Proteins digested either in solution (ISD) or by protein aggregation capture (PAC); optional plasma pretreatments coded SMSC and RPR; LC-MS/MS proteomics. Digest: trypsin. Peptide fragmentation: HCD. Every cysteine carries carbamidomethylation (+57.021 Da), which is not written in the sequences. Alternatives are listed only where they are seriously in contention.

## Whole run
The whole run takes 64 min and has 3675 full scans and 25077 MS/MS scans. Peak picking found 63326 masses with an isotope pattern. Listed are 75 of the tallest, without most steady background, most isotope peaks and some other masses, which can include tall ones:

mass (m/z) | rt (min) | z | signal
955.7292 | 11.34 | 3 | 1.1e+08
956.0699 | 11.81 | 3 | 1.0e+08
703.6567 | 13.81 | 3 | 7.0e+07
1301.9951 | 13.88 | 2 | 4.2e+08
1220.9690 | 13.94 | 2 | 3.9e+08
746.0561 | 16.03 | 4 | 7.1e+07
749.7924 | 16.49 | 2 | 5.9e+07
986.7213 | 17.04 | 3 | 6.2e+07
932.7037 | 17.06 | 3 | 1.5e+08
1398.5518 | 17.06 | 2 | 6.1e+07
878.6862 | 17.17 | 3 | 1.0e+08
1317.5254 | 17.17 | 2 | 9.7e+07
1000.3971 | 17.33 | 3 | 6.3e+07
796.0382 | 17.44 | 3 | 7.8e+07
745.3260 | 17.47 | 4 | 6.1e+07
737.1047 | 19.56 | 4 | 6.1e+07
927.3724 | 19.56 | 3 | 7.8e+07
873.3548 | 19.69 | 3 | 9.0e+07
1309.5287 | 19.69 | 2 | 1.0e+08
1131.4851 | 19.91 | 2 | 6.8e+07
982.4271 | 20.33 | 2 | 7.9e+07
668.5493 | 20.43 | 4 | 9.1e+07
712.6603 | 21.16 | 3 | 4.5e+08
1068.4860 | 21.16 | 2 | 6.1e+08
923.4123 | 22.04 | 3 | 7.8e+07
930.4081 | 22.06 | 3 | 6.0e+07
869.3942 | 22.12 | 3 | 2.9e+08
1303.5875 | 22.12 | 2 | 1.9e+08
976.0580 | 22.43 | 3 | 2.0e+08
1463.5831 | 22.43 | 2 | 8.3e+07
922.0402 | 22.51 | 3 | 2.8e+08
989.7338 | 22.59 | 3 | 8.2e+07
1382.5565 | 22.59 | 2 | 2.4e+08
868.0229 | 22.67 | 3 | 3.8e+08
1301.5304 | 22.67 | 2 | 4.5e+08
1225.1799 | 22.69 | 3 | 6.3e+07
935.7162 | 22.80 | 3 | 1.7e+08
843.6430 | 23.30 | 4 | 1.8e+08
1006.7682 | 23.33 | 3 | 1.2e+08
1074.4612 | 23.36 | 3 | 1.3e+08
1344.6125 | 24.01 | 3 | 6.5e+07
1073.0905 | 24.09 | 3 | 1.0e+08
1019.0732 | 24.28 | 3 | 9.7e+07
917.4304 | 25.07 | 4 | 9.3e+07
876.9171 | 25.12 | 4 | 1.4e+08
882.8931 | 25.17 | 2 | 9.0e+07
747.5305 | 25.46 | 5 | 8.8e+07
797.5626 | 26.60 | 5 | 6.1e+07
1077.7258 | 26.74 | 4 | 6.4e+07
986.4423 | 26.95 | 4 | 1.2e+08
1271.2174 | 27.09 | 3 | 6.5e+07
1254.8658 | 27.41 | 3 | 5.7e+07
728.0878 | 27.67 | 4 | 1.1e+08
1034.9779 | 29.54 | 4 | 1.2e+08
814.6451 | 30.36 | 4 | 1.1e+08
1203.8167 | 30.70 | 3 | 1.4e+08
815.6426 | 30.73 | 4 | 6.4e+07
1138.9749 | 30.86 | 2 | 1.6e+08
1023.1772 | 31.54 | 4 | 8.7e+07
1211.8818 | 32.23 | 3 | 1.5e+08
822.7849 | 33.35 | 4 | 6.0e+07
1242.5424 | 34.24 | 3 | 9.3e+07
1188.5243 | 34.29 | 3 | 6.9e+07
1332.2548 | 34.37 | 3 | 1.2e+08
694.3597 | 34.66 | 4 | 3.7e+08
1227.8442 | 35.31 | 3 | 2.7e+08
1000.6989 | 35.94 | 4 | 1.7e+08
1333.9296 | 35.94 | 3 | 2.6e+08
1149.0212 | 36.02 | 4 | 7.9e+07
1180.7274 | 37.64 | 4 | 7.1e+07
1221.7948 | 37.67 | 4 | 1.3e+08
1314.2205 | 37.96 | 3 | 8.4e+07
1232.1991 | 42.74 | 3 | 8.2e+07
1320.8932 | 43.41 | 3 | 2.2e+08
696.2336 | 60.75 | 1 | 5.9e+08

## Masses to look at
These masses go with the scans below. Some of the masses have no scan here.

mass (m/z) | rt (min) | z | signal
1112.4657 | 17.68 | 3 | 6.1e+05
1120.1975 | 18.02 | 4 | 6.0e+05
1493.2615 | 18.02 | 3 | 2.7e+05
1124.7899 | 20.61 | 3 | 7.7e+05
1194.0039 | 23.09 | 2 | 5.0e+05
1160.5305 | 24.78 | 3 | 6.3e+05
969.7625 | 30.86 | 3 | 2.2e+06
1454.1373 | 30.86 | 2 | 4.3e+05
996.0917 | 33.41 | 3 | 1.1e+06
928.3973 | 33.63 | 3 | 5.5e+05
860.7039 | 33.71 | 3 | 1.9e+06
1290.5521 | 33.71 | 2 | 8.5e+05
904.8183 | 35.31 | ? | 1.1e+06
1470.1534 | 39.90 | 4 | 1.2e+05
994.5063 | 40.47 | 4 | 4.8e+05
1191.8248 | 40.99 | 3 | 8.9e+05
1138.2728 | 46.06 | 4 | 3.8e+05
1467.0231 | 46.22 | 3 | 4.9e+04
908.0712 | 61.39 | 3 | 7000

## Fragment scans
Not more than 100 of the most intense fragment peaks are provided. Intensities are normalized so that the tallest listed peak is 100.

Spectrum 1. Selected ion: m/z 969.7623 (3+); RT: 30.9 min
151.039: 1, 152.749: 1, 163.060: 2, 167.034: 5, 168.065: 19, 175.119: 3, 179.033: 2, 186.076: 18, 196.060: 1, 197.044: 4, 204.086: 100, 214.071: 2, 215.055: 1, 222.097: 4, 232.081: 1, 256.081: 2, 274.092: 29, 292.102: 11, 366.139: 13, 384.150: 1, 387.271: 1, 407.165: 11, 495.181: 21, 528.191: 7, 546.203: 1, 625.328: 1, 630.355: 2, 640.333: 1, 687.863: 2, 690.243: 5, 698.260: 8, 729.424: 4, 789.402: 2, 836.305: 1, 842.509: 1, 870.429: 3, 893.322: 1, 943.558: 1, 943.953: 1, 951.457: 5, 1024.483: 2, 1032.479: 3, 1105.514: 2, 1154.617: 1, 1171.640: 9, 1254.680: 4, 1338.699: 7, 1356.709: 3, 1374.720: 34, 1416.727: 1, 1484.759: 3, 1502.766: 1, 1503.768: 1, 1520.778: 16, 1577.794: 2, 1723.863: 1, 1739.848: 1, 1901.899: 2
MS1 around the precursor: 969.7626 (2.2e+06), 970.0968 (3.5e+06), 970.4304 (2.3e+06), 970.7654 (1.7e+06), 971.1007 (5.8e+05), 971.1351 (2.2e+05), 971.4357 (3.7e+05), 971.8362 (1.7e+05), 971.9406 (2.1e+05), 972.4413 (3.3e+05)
Top candidate: N(+1735.63)NTIVNELVR (90%)
Marked peaks:
175.12 y1
387.27 y3
630.36 y5
729.42 y6
842.51 y7
943.56 y8
168.07 ox HexNAc-2H2O
186.08 ox HexNAc-H2O
204.09 ox HexNAc
274.09 ox NeuAc-H2O
292.10 ox NeuAc
366.14 ox HexHexNAc
528.19 ox Hex2HexNAc
687.86 Y1++
789.40 Y2++
870.43 Y3++
951.46 Y4++
1032.48 Y5++
1171.64 Y0
1374.72 Y1
1520.78 Y1+Fuc
1577.79 Y2
1723.86 Y2+Fuc
1739.85 Y3
1901.90 Y4

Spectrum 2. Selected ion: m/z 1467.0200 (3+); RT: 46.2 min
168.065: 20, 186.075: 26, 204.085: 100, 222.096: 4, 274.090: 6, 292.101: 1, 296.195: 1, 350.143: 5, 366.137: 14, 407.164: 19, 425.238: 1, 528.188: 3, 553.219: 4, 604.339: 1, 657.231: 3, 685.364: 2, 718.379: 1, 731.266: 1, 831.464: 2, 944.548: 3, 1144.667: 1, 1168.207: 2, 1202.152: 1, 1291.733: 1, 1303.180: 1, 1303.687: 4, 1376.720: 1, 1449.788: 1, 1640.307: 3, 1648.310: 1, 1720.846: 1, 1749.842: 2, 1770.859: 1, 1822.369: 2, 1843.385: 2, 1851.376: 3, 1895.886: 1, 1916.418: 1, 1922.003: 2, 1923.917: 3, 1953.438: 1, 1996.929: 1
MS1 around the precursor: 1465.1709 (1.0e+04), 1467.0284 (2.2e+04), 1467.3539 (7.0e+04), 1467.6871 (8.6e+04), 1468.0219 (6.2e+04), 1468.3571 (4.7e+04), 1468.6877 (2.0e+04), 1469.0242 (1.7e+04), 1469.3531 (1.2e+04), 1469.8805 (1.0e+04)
Top candidate: no peptide assigned

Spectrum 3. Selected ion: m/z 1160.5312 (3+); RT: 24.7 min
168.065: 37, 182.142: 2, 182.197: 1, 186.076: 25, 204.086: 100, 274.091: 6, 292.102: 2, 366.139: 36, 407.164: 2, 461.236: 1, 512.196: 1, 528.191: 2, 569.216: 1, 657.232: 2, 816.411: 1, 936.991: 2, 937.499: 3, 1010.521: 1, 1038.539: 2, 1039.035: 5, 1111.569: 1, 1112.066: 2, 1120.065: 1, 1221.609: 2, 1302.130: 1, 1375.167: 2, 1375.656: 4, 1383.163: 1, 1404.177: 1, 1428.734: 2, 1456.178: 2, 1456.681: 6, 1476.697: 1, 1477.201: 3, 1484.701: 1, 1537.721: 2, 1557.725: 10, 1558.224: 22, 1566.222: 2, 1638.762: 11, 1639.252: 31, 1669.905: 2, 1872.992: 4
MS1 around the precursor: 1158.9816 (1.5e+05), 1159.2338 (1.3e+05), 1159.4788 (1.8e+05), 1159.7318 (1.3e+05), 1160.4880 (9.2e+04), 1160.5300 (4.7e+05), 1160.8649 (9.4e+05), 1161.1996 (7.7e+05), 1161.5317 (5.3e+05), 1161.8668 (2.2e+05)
Top candidate: no peptide assigned

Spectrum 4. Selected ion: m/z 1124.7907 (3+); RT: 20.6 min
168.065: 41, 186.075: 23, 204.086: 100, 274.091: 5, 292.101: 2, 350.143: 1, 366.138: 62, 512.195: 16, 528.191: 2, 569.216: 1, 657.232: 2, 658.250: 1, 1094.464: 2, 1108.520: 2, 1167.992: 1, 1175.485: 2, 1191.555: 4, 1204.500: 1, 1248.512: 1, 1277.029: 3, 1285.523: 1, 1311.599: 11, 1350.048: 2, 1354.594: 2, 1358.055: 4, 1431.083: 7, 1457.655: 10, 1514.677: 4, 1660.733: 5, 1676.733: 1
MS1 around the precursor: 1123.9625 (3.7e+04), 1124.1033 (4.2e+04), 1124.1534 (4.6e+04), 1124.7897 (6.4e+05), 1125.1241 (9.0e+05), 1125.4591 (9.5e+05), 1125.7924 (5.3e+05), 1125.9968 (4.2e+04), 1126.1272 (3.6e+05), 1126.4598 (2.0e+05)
Top candidate: no reliable match

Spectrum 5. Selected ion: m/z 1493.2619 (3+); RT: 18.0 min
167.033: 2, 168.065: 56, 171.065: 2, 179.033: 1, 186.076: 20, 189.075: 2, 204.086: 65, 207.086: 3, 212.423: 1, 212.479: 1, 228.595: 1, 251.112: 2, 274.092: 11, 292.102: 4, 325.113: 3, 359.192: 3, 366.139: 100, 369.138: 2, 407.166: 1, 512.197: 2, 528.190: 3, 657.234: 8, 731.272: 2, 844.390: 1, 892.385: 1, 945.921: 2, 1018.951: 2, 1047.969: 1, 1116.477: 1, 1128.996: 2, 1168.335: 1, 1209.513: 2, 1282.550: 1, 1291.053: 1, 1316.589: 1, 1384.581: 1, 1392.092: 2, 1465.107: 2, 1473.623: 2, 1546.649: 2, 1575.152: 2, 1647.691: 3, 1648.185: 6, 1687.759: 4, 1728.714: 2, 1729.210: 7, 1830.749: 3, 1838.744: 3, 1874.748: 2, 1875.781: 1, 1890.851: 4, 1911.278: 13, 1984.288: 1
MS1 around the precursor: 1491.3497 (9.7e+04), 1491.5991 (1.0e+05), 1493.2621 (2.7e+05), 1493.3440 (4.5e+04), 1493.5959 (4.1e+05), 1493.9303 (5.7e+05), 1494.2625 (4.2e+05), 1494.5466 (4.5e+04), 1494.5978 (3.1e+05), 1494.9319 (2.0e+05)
Top candidate: NASVSISHNSCTAPDK with an N-glycan of composition HexNAc6Hex7Fuc1NeuAc1 (+2789.999 Da); the site is not settled (90%)
Marked peaks:
359.19 y3
892.39 y8
1116.48 y10
1316.59 y12
168.07 ox HexNAc-2H2O
186.08 ox HexNAc-H2O
204.09 ox HexNAc
274.09 ox NeuAc-H2O
292.10 ox NeuAc
366.14 ox HexHexNAc
512.20 ox HexHexNAcFuc
528.19 ox Hex2HexNAc
657.23 ox HexHexNAcNeuAc
844.39 Y0++
945.92 Y1++
1018.95 Y1+Fuc++
1209.51 Y4++
1687.76 Y0
1890.85 Y1

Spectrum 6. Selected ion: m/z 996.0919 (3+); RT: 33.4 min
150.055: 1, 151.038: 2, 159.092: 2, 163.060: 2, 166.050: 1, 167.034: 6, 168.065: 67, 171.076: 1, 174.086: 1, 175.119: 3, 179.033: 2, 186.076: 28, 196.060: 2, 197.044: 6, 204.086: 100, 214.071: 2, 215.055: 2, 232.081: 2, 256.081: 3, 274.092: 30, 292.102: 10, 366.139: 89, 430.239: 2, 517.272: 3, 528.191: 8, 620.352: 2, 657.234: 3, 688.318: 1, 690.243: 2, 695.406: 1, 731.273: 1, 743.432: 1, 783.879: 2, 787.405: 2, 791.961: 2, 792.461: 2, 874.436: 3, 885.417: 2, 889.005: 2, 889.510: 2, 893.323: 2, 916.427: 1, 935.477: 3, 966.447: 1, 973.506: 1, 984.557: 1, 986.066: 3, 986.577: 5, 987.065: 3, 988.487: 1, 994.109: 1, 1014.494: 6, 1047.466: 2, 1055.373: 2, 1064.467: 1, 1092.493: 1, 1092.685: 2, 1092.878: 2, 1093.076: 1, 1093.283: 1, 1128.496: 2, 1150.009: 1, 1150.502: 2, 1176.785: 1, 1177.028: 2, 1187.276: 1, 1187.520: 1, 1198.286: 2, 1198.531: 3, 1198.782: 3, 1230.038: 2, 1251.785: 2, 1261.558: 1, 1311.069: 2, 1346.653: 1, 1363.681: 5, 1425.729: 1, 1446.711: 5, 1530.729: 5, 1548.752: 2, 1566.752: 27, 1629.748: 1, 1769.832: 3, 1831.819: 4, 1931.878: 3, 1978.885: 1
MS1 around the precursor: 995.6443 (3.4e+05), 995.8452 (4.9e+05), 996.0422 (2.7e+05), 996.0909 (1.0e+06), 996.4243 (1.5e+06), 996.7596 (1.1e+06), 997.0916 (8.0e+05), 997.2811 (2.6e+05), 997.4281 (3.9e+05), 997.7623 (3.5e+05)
Top candidate: NNTVWEFANIR with an N-glycan of about 1623 Da, composition not settled (90%)
Marked peaks:
175.12 y1
620.35 y5
935.48 y7
168.07 ox HexNAc-2H2O
186.08 ox HexNAc-H2O
204.09 ox HexNAc
366.14 ox HexHexNAc
528.19 ox Hex2HexNAc
783.88 Y1++
885.42 Y2++
966.45 Y3++
1047.47 Y4++
1128.50 Y5++
1363.68 Y0
1566.75 Y1
1769.83 Y2
1931.88 Y3
159.09 imm(W)

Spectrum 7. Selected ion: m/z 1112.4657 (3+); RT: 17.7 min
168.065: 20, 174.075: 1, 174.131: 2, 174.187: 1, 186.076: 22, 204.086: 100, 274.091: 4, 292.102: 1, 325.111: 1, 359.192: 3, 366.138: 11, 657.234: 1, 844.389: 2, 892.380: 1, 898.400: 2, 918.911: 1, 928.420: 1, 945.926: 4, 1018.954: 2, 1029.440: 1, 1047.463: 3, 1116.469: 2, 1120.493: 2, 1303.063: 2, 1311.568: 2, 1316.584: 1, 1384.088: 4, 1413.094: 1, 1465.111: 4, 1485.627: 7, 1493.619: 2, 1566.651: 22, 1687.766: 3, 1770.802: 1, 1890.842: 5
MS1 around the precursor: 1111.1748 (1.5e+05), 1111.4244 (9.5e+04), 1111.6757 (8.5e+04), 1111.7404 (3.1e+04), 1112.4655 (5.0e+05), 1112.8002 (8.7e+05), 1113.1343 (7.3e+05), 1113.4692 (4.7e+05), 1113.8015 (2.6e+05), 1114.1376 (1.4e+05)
Top candidate: NASVSISHNSCTAPDK carrying about 1648 Da of N-glycan of unsettled composition (90%)
Marked peaks:
359.19 y3
892.38 y8
1029.44 y9
1116.47 y10
1316.58 y12
1311.57 b13-H2O
168.07 ox HexNAc-2H2O
186.08 ox HexNAc-H2O
204.09 ox HexNAc
366.14 ox HexHexNAc
844.39 Y0++
945.93 Y1++
1018.95 Y1+Fuc++
1047.46 Y2++
1120.49 Y2+Fuc++
1687.77 Y0
1890.84 Y1

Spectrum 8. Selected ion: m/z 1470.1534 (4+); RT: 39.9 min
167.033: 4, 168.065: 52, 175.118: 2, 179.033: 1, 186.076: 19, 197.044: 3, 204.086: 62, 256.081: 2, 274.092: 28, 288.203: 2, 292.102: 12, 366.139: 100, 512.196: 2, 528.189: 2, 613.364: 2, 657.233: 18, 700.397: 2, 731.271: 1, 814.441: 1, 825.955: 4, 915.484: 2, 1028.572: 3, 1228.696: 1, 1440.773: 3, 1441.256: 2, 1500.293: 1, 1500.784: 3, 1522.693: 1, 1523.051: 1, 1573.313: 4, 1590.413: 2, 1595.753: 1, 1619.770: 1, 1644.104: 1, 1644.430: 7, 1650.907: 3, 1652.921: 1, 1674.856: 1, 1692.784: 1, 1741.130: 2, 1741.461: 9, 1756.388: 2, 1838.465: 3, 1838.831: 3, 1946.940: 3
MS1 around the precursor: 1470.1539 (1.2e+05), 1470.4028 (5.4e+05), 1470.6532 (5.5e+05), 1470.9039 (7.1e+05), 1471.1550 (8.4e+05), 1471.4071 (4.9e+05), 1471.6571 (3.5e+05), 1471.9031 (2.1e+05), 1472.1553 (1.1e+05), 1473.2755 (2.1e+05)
Top candidate: RSN(+3081.09)YTPITNVPPEVTVLTNSPVELR (90%)
Marked peaks:
175.12 y1
288.20 y2
613.36 y5
700.40 y6
814.44 y7
915.48 y8
1028.57 y9
1228.70 y11
1650.91 y15
825.96 y15++
168.07 ox HexNAc-2H2O
186.08 ox HexNAc-H2O
204.09 ox HexNAc
274.09 ox NeuAc-H2O
292.10 ox NeuAc
366.14 ox HexHexNAc
512.20 ox HexHexNAcFuc
528.19 ox Hex2HexNAc
657.23 ox HexHexNAcNeuAc
1500.29 Y1++
1573.31 Y1+Fuc++
1674.86 Y2+Fuc++
1500.78 Y1++ isotope

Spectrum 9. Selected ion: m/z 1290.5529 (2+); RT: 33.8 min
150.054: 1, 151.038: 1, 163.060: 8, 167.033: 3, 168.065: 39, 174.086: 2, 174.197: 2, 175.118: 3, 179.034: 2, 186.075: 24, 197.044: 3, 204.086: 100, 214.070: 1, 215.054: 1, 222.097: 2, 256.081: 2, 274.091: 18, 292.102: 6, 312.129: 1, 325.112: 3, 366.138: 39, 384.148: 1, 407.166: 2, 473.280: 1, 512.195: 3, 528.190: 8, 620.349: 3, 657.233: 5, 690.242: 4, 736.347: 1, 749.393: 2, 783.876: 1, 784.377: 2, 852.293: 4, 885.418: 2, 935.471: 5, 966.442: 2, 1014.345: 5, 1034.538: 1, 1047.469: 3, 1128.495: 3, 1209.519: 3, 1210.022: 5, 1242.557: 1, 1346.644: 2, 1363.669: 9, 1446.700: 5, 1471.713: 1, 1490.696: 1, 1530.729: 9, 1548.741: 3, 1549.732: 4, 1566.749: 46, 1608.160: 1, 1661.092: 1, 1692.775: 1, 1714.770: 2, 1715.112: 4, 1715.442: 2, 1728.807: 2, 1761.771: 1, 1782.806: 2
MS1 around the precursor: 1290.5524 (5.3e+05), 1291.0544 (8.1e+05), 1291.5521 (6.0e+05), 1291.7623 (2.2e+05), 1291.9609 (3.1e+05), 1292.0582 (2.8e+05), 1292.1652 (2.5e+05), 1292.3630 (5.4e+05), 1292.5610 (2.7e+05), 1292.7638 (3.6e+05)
Top candidate: NNTVWEFANIR carrying about 1216 Da of N-glycan of unsettled composition (90%)
Marked peaks:
175.12 y1
473.28 y4
620.35 y5
749.39 y6
935.47 y7
1034.54 y8
312.13 b3-H2O
168.07 ox HexNAc-2H2O
186.08 ox HexNAc-H2O
204.09 ox HexNAc
366.14 ox HexHexNAc
528.19 ox Hex2HexNAc
783.88 Y1++
885.42 Y2++
966.44 Y3++
1047.47 Y4++
1128.50 Y5++
1363.67 Y0
1566.75 Y1
784.38 Y1++ isotope

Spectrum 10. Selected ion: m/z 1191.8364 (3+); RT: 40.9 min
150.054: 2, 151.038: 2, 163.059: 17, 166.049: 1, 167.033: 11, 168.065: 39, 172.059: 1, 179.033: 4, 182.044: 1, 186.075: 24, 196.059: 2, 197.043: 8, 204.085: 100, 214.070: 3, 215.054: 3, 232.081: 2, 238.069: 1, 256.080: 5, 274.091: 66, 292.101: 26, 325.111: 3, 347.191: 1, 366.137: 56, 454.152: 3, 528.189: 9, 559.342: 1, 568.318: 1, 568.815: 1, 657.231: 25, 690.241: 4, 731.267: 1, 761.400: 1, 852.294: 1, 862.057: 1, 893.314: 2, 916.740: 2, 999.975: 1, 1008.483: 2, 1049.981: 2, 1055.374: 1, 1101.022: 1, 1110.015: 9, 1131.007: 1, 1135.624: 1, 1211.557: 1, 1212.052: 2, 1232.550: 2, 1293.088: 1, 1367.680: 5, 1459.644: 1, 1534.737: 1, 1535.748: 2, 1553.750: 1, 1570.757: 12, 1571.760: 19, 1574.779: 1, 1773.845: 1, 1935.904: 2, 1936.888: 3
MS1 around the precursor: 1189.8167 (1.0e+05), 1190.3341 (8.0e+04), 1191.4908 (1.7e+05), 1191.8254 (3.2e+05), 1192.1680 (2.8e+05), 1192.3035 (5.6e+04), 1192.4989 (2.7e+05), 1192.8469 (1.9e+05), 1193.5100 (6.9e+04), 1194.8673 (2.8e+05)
Top candidate: NMTLFSDLVAEK with an N-glycan of about 2206 Da, composition not settled (90%)
Marked peaks:
347.19 y3
559.34 y5
761.40 y7
168.07 ox HexNAc-2H2O
186.08 ox HexNAc-H2O
204.09 ox HexNAc
274.09 ox NeuAc-H2O
292.10 ox NeuAc
366.14 ox HexHexNAc
528.19 ox Hex2HexNAc
657.23 ox HexHexNAcNeuAc
1367.68 Y0
1570.76 Y1
1773.85 Y2
1935.90 Y3
1571.76 Y1 isotope

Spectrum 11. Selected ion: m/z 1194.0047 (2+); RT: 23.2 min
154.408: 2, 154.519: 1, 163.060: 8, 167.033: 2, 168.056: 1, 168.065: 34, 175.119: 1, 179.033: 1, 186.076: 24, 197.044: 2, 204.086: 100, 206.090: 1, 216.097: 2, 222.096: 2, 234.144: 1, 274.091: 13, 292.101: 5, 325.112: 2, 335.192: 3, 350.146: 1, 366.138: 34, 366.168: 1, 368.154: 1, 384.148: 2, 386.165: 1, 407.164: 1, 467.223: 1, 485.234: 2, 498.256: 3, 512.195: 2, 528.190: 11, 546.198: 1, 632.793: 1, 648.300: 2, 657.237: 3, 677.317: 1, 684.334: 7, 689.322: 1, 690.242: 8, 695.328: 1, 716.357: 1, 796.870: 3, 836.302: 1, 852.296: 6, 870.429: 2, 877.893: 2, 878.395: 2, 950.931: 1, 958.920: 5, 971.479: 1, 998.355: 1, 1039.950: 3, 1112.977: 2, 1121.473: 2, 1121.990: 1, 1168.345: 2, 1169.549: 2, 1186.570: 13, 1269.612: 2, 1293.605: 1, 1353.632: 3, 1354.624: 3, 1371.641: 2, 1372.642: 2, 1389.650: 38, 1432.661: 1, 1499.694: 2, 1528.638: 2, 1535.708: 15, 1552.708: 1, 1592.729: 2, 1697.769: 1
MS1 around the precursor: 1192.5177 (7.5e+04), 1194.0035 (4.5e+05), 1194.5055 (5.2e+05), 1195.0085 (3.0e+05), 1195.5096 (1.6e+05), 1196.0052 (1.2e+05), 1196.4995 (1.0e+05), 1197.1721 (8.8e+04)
Top candidate: NTTSVWYTSK, glycosylated (about 1200 Da of glycan, composition uncertain) (90%)
Marked peaks:
234.14 y2
335.19 y3
498.26 y4
684.33 y5
870.43 y7
971.48 y8
216.10 b2
689.32 b6
386.17 b4-H2O
485.23 b5-H2O
168.07 ox HexNAc-2H2O
186.08 ox HexNAc-H2O
204.09 ox HexNAc
366.14 ox HexHexNAc
512.20 ox HexHexNAcFuc
528.19 ox Hex2HexNAc
695.33 Y1++
796.87 Y2++
877.89 Y3++
958.92 Y4++
1039.95 Y5++
1186.57 Y0
1389.65 Y1
1535.71 Y1+Fuc
1592.73 Y2
350.15 internal WY
878.40 Y3++ isotope

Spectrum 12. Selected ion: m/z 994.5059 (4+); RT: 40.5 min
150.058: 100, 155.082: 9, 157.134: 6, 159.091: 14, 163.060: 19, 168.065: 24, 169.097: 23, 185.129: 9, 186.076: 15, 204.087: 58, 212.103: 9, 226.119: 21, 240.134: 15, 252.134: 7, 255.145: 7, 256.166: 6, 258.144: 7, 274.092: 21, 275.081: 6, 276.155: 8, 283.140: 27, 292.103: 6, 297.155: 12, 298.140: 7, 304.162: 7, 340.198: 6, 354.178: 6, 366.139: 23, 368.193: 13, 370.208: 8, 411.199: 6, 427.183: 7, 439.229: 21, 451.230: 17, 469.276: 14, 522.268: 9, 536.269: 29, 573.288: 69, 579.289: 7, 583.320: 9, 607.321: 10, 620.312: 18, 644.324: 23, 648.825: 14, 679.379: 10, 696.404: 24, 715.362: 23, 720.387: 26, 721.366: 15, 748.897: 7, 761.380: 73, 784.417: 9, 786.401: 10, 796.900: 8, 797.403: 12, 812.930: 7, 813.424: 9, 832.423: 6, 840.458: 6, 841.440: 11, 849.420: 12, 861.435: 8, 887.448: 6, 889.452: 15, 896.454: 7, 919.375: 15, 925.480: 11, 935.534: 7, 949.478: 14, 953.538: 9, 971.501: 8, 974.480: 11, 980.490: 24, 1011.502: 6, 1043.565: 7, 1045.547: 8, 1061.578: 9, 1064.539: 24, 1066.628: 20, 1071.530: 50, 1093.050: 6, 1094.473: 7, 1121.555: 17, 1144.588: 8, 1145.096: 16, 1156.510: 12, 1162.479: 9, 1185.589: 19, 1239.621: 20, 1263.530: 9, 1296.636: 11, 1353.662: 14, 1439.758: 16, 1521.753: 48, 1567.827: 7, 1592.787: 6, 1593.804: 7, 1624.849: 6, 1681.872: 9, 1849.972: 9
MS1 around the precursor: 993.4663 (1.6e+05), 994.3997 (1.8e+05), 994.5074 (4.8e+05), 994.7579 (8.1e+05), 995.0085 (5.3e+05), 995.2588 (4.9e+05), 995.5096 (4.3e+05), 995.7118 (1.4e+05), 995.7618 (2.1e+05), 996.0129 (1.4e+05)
Top candidate: no confident match

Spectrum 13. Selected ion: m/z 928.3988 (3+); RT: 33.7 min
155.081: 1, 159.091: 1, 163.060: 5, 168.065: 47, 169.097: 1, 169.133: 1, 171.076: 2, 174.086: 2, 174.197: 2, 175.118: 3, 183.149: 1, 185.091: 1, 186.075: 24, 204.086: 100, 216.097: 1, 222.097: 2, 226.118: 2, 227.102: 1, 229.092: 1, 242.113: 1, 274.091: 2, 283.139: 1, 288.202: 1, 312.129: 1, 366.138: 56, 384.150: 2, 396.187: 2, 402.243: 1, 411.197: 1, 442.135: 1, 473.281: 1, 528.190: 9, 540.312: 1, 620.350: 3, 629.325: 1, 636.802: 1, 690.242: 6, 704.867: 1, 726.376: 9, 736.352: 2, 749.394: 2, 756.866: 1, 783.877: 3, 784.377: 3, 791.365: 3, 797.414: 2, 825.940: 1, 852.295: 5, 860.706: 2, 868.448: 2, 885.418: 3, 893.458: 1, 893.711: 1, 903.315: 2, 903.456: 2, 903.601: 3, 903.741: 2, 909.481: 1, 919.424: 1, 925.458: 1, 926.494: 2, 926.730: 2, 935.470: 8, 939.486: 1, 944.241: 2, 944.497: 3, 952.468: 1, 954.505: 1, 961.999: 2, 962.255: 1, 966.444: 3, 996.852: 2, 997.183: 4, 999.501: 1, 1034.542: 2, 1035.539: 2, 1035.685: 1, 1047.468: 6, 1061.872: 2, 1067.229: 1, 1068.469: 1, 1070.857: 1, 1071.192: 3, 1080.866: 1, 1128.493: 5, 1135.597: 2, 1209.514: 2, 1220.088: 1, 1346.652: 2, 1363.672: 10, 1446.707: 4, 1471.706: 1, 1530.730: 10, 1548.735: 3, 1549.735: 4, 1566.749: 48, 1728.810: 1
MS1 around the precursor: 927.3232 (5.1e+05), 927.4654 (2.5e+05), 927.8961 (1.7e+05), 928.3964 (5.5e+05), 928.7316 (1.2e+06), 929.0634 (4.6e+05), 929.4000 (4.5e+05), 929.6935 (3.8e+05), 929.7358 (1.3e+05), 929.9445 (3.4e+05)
Top candidate: N(+1419.50)NTVWEFANIR (90%)
Marked peaks:
175.12 y1
288.20 y2
402.24 y3
473.28 y4
620.35 y5
749.39 y6
935.47 y7
1034.54 y8
229.09 b2
312.13 b3-H2O
411.20 b4-H2O
168.07 ox HexNAc-2H2O
186.08 ox HexNAc-H2O
204.09 ox HexNAc
366.14 ox HexHexNAc
528.19 ox Hex2HexNAc
783.88 Y1++
885.42 Y2++
966.44 Y3++
1047.47 Y4++
1128.49 Y5++
1363.67 Y0
1566.75 Y1
216.10 internal NT
159.09 imm(W)
784.38 Y1++ isotope
1035.54 y8 isotope

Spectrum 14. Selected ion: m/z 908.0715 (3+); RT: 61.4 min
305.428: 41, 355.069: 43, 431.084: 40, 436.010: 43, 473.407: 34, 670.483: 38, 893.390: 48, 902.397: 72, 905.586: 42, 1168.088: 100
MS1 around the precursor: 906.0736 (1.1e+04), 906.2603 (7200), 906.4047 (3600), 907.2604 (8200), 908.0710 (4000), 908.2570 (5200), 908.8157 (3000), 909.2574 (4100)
Top candidate: SGQRNVMEVFREEEEDSFSGDFK (60%); or something else (40%)
Marked peaks:
902.40 b8

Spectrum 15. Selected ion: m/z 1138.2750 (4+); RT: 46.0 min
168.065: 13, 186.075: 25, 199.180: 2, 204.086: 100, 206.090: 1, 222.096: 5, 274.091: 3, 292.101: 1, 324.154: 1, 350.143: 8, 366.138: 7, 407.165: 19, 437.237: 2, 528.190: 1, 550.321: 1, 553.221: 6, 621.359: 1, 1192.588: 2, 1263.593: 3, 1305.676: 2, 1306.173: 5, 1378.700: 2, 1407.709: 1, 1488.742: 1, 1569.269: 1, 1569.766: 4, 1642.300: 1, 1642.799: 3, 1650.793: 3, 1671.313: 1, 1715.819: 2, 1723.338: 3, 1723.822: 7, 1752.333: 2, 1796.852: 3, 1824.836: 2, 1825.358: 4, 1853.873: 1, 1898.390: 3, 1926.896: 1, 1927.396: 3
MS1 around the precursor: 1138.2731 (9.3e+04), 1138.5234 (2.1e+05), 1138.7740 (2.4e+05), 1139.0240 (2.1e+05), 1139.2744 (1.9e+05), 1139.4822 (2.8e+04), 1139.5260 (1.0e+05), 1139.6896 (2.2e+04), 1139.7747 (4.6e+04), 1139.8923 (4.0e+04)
Top candidate: no reliable match

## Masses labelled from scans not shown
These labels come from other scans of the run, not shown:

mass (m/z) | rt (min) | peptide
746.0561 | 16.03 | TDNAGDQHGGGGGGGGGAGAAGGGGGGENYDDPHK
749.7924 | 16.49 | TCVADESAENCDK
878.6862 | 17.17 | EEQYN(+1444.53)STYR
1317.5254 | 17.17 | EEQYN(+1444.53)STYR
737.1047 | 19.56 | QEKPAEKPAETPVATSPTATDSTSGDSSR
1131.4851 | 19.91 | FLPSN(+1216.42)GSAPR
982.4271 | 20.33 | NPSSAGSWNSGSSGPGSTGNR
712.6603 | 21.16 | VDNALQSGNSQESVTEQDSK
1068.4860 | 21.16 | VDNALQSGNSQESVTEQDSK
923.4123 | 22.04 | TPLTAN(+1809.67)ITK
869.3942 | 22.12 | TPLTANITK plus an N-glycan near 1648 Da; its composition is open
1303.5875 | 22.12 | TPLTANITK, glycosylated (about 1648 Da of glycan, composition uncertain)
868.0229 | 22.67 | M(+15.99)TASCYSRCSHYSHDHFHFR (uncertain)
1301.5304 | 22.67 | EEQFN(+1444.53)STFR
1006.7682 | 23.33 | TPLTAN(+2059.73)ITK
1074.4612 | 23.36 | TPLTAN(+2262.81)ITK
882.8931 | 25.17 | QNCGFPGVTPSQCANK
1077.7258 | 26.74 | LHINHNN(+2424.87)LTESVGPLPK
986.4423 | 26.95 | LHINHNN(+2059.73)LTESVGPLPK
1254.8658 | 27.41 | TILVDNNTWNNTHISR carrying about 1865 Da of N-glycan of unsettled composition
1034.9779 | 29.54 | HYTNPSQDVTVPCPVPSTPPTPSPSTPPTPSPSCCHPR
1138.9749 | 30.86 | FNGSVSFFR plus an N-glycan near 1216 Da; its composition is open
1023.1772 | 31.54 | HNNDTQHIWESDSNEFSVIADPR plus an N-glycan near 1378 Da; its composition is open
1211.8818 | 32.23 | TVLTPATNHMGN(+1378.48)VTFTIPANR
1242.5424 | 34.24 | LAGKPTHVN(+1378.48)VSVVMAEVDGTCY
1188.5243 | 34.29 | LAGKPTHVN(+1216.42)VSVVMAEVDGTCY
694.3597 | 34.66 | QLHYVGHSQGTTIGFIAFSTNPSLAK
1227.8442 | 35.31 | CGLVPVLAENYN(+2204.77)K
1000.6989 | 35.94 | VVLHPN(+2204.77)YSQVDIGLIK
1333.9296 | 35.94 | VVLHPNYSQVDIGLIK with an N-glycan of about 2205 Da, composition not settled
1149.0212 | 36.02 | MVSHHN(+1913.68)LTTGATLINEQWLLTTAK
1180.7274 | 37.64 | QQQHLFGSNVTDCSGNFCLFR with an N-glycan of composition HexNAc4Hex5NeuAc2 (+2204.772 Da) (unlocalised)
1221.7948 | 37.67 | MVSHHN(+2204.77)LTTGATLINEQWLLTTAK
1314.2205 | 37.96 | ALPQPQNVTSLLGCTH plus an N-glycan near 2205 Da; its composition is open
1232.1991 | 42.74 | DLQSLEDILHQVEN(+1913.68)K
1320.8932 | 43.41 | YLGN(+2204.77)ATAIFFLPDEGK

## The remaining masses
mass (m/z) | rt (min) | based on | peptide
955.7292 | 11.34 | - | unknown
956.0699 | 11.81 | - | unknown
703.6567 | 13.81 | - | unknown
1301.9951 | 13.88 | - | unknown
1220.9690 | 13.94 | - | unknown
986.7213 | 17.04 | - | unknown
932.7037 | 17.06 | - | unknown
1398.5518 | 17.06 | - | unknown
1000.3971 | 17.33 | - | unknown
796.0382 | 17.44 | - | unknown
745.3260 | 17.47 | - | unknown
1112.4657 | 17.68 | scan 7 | NASVSISHNSCTAPDK plus an N-glycan near 1648 Da; its composition is open
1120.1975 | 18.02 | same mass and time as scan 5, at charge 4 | NASVSISHNSCTAPDK and an N-glycan of composition HexNAc6Hex7Fuc1NeuAc1 (+2789.999 Da), position not fixed by the fragments
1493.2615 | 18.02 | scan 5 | NASVSISHNSCTAPDK + an N-glycan of composition HexNAc6Hex7Fuc1NeuAc1 (+2789.999 Da) (site open)
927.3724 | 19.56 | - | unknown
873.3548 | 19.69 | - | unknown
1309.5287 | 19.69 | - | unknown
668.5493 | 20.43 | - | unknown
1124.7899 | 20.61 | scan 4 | unknown
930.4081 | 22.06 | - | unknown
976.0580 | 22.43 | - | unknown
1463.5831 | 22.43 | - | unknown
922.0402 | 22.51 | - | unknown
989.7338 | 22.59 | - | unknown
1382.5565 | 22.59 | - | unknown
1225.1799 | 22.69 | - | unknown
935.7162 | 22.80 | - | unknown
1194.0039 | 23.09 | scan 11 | NTTSVWYTSK plus an N-glycan near 1200 Da; its composition is open
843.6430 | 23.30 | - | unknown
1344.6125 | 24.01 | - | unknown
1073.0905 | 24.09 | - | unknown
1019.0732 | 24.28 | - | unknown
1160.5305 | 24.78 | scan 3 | unknown
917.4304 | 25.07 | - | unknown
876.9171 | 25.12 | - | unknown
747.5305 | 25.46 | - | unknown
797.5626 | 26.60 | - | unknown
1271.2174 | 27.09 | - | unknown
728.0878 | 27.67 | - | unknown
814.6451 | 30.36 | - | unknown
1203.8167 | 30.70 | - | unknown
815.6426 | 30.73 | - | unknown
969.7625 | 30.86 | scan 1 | N(+1735.63)NTIVNELVR
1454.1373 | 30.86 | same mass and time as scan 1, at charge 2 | N(+1735.63)NTIVNELVR
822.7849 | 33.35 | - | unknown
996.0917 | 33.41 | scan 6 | NNTVWEFANIR, glycosylated (about 1623 Da of glycan, composition uncertain)
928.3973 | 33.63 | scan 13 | N(+1419.50)NTVWEFANIR
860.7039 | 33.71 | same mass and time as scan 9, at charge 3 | NNTVWEFANIR carrying about 1216 Da of N-glycan of unsettled composition
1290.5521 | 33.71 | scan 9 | NNTVWEFANIR carrying about 1216 Da of N-glycan of unsettled composition
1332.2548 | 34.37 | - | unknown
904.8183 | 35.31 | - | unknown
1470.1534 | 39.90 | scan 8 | RSN(+3081.09)YTPITNVPPEVTVLTNSPVELR
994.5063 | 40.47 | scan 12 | unknown
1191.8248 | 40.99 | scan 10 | NMTLFSDLVAEK carrying about 2206 Da of N-glycan of unsettled composition
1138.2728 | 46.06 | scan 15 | unknown
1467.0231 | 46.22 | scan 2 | unknown
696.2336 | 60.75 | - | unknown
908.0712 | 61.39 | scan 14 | SGQRNVMEVFREEEEDSFSGDFK (uncertain)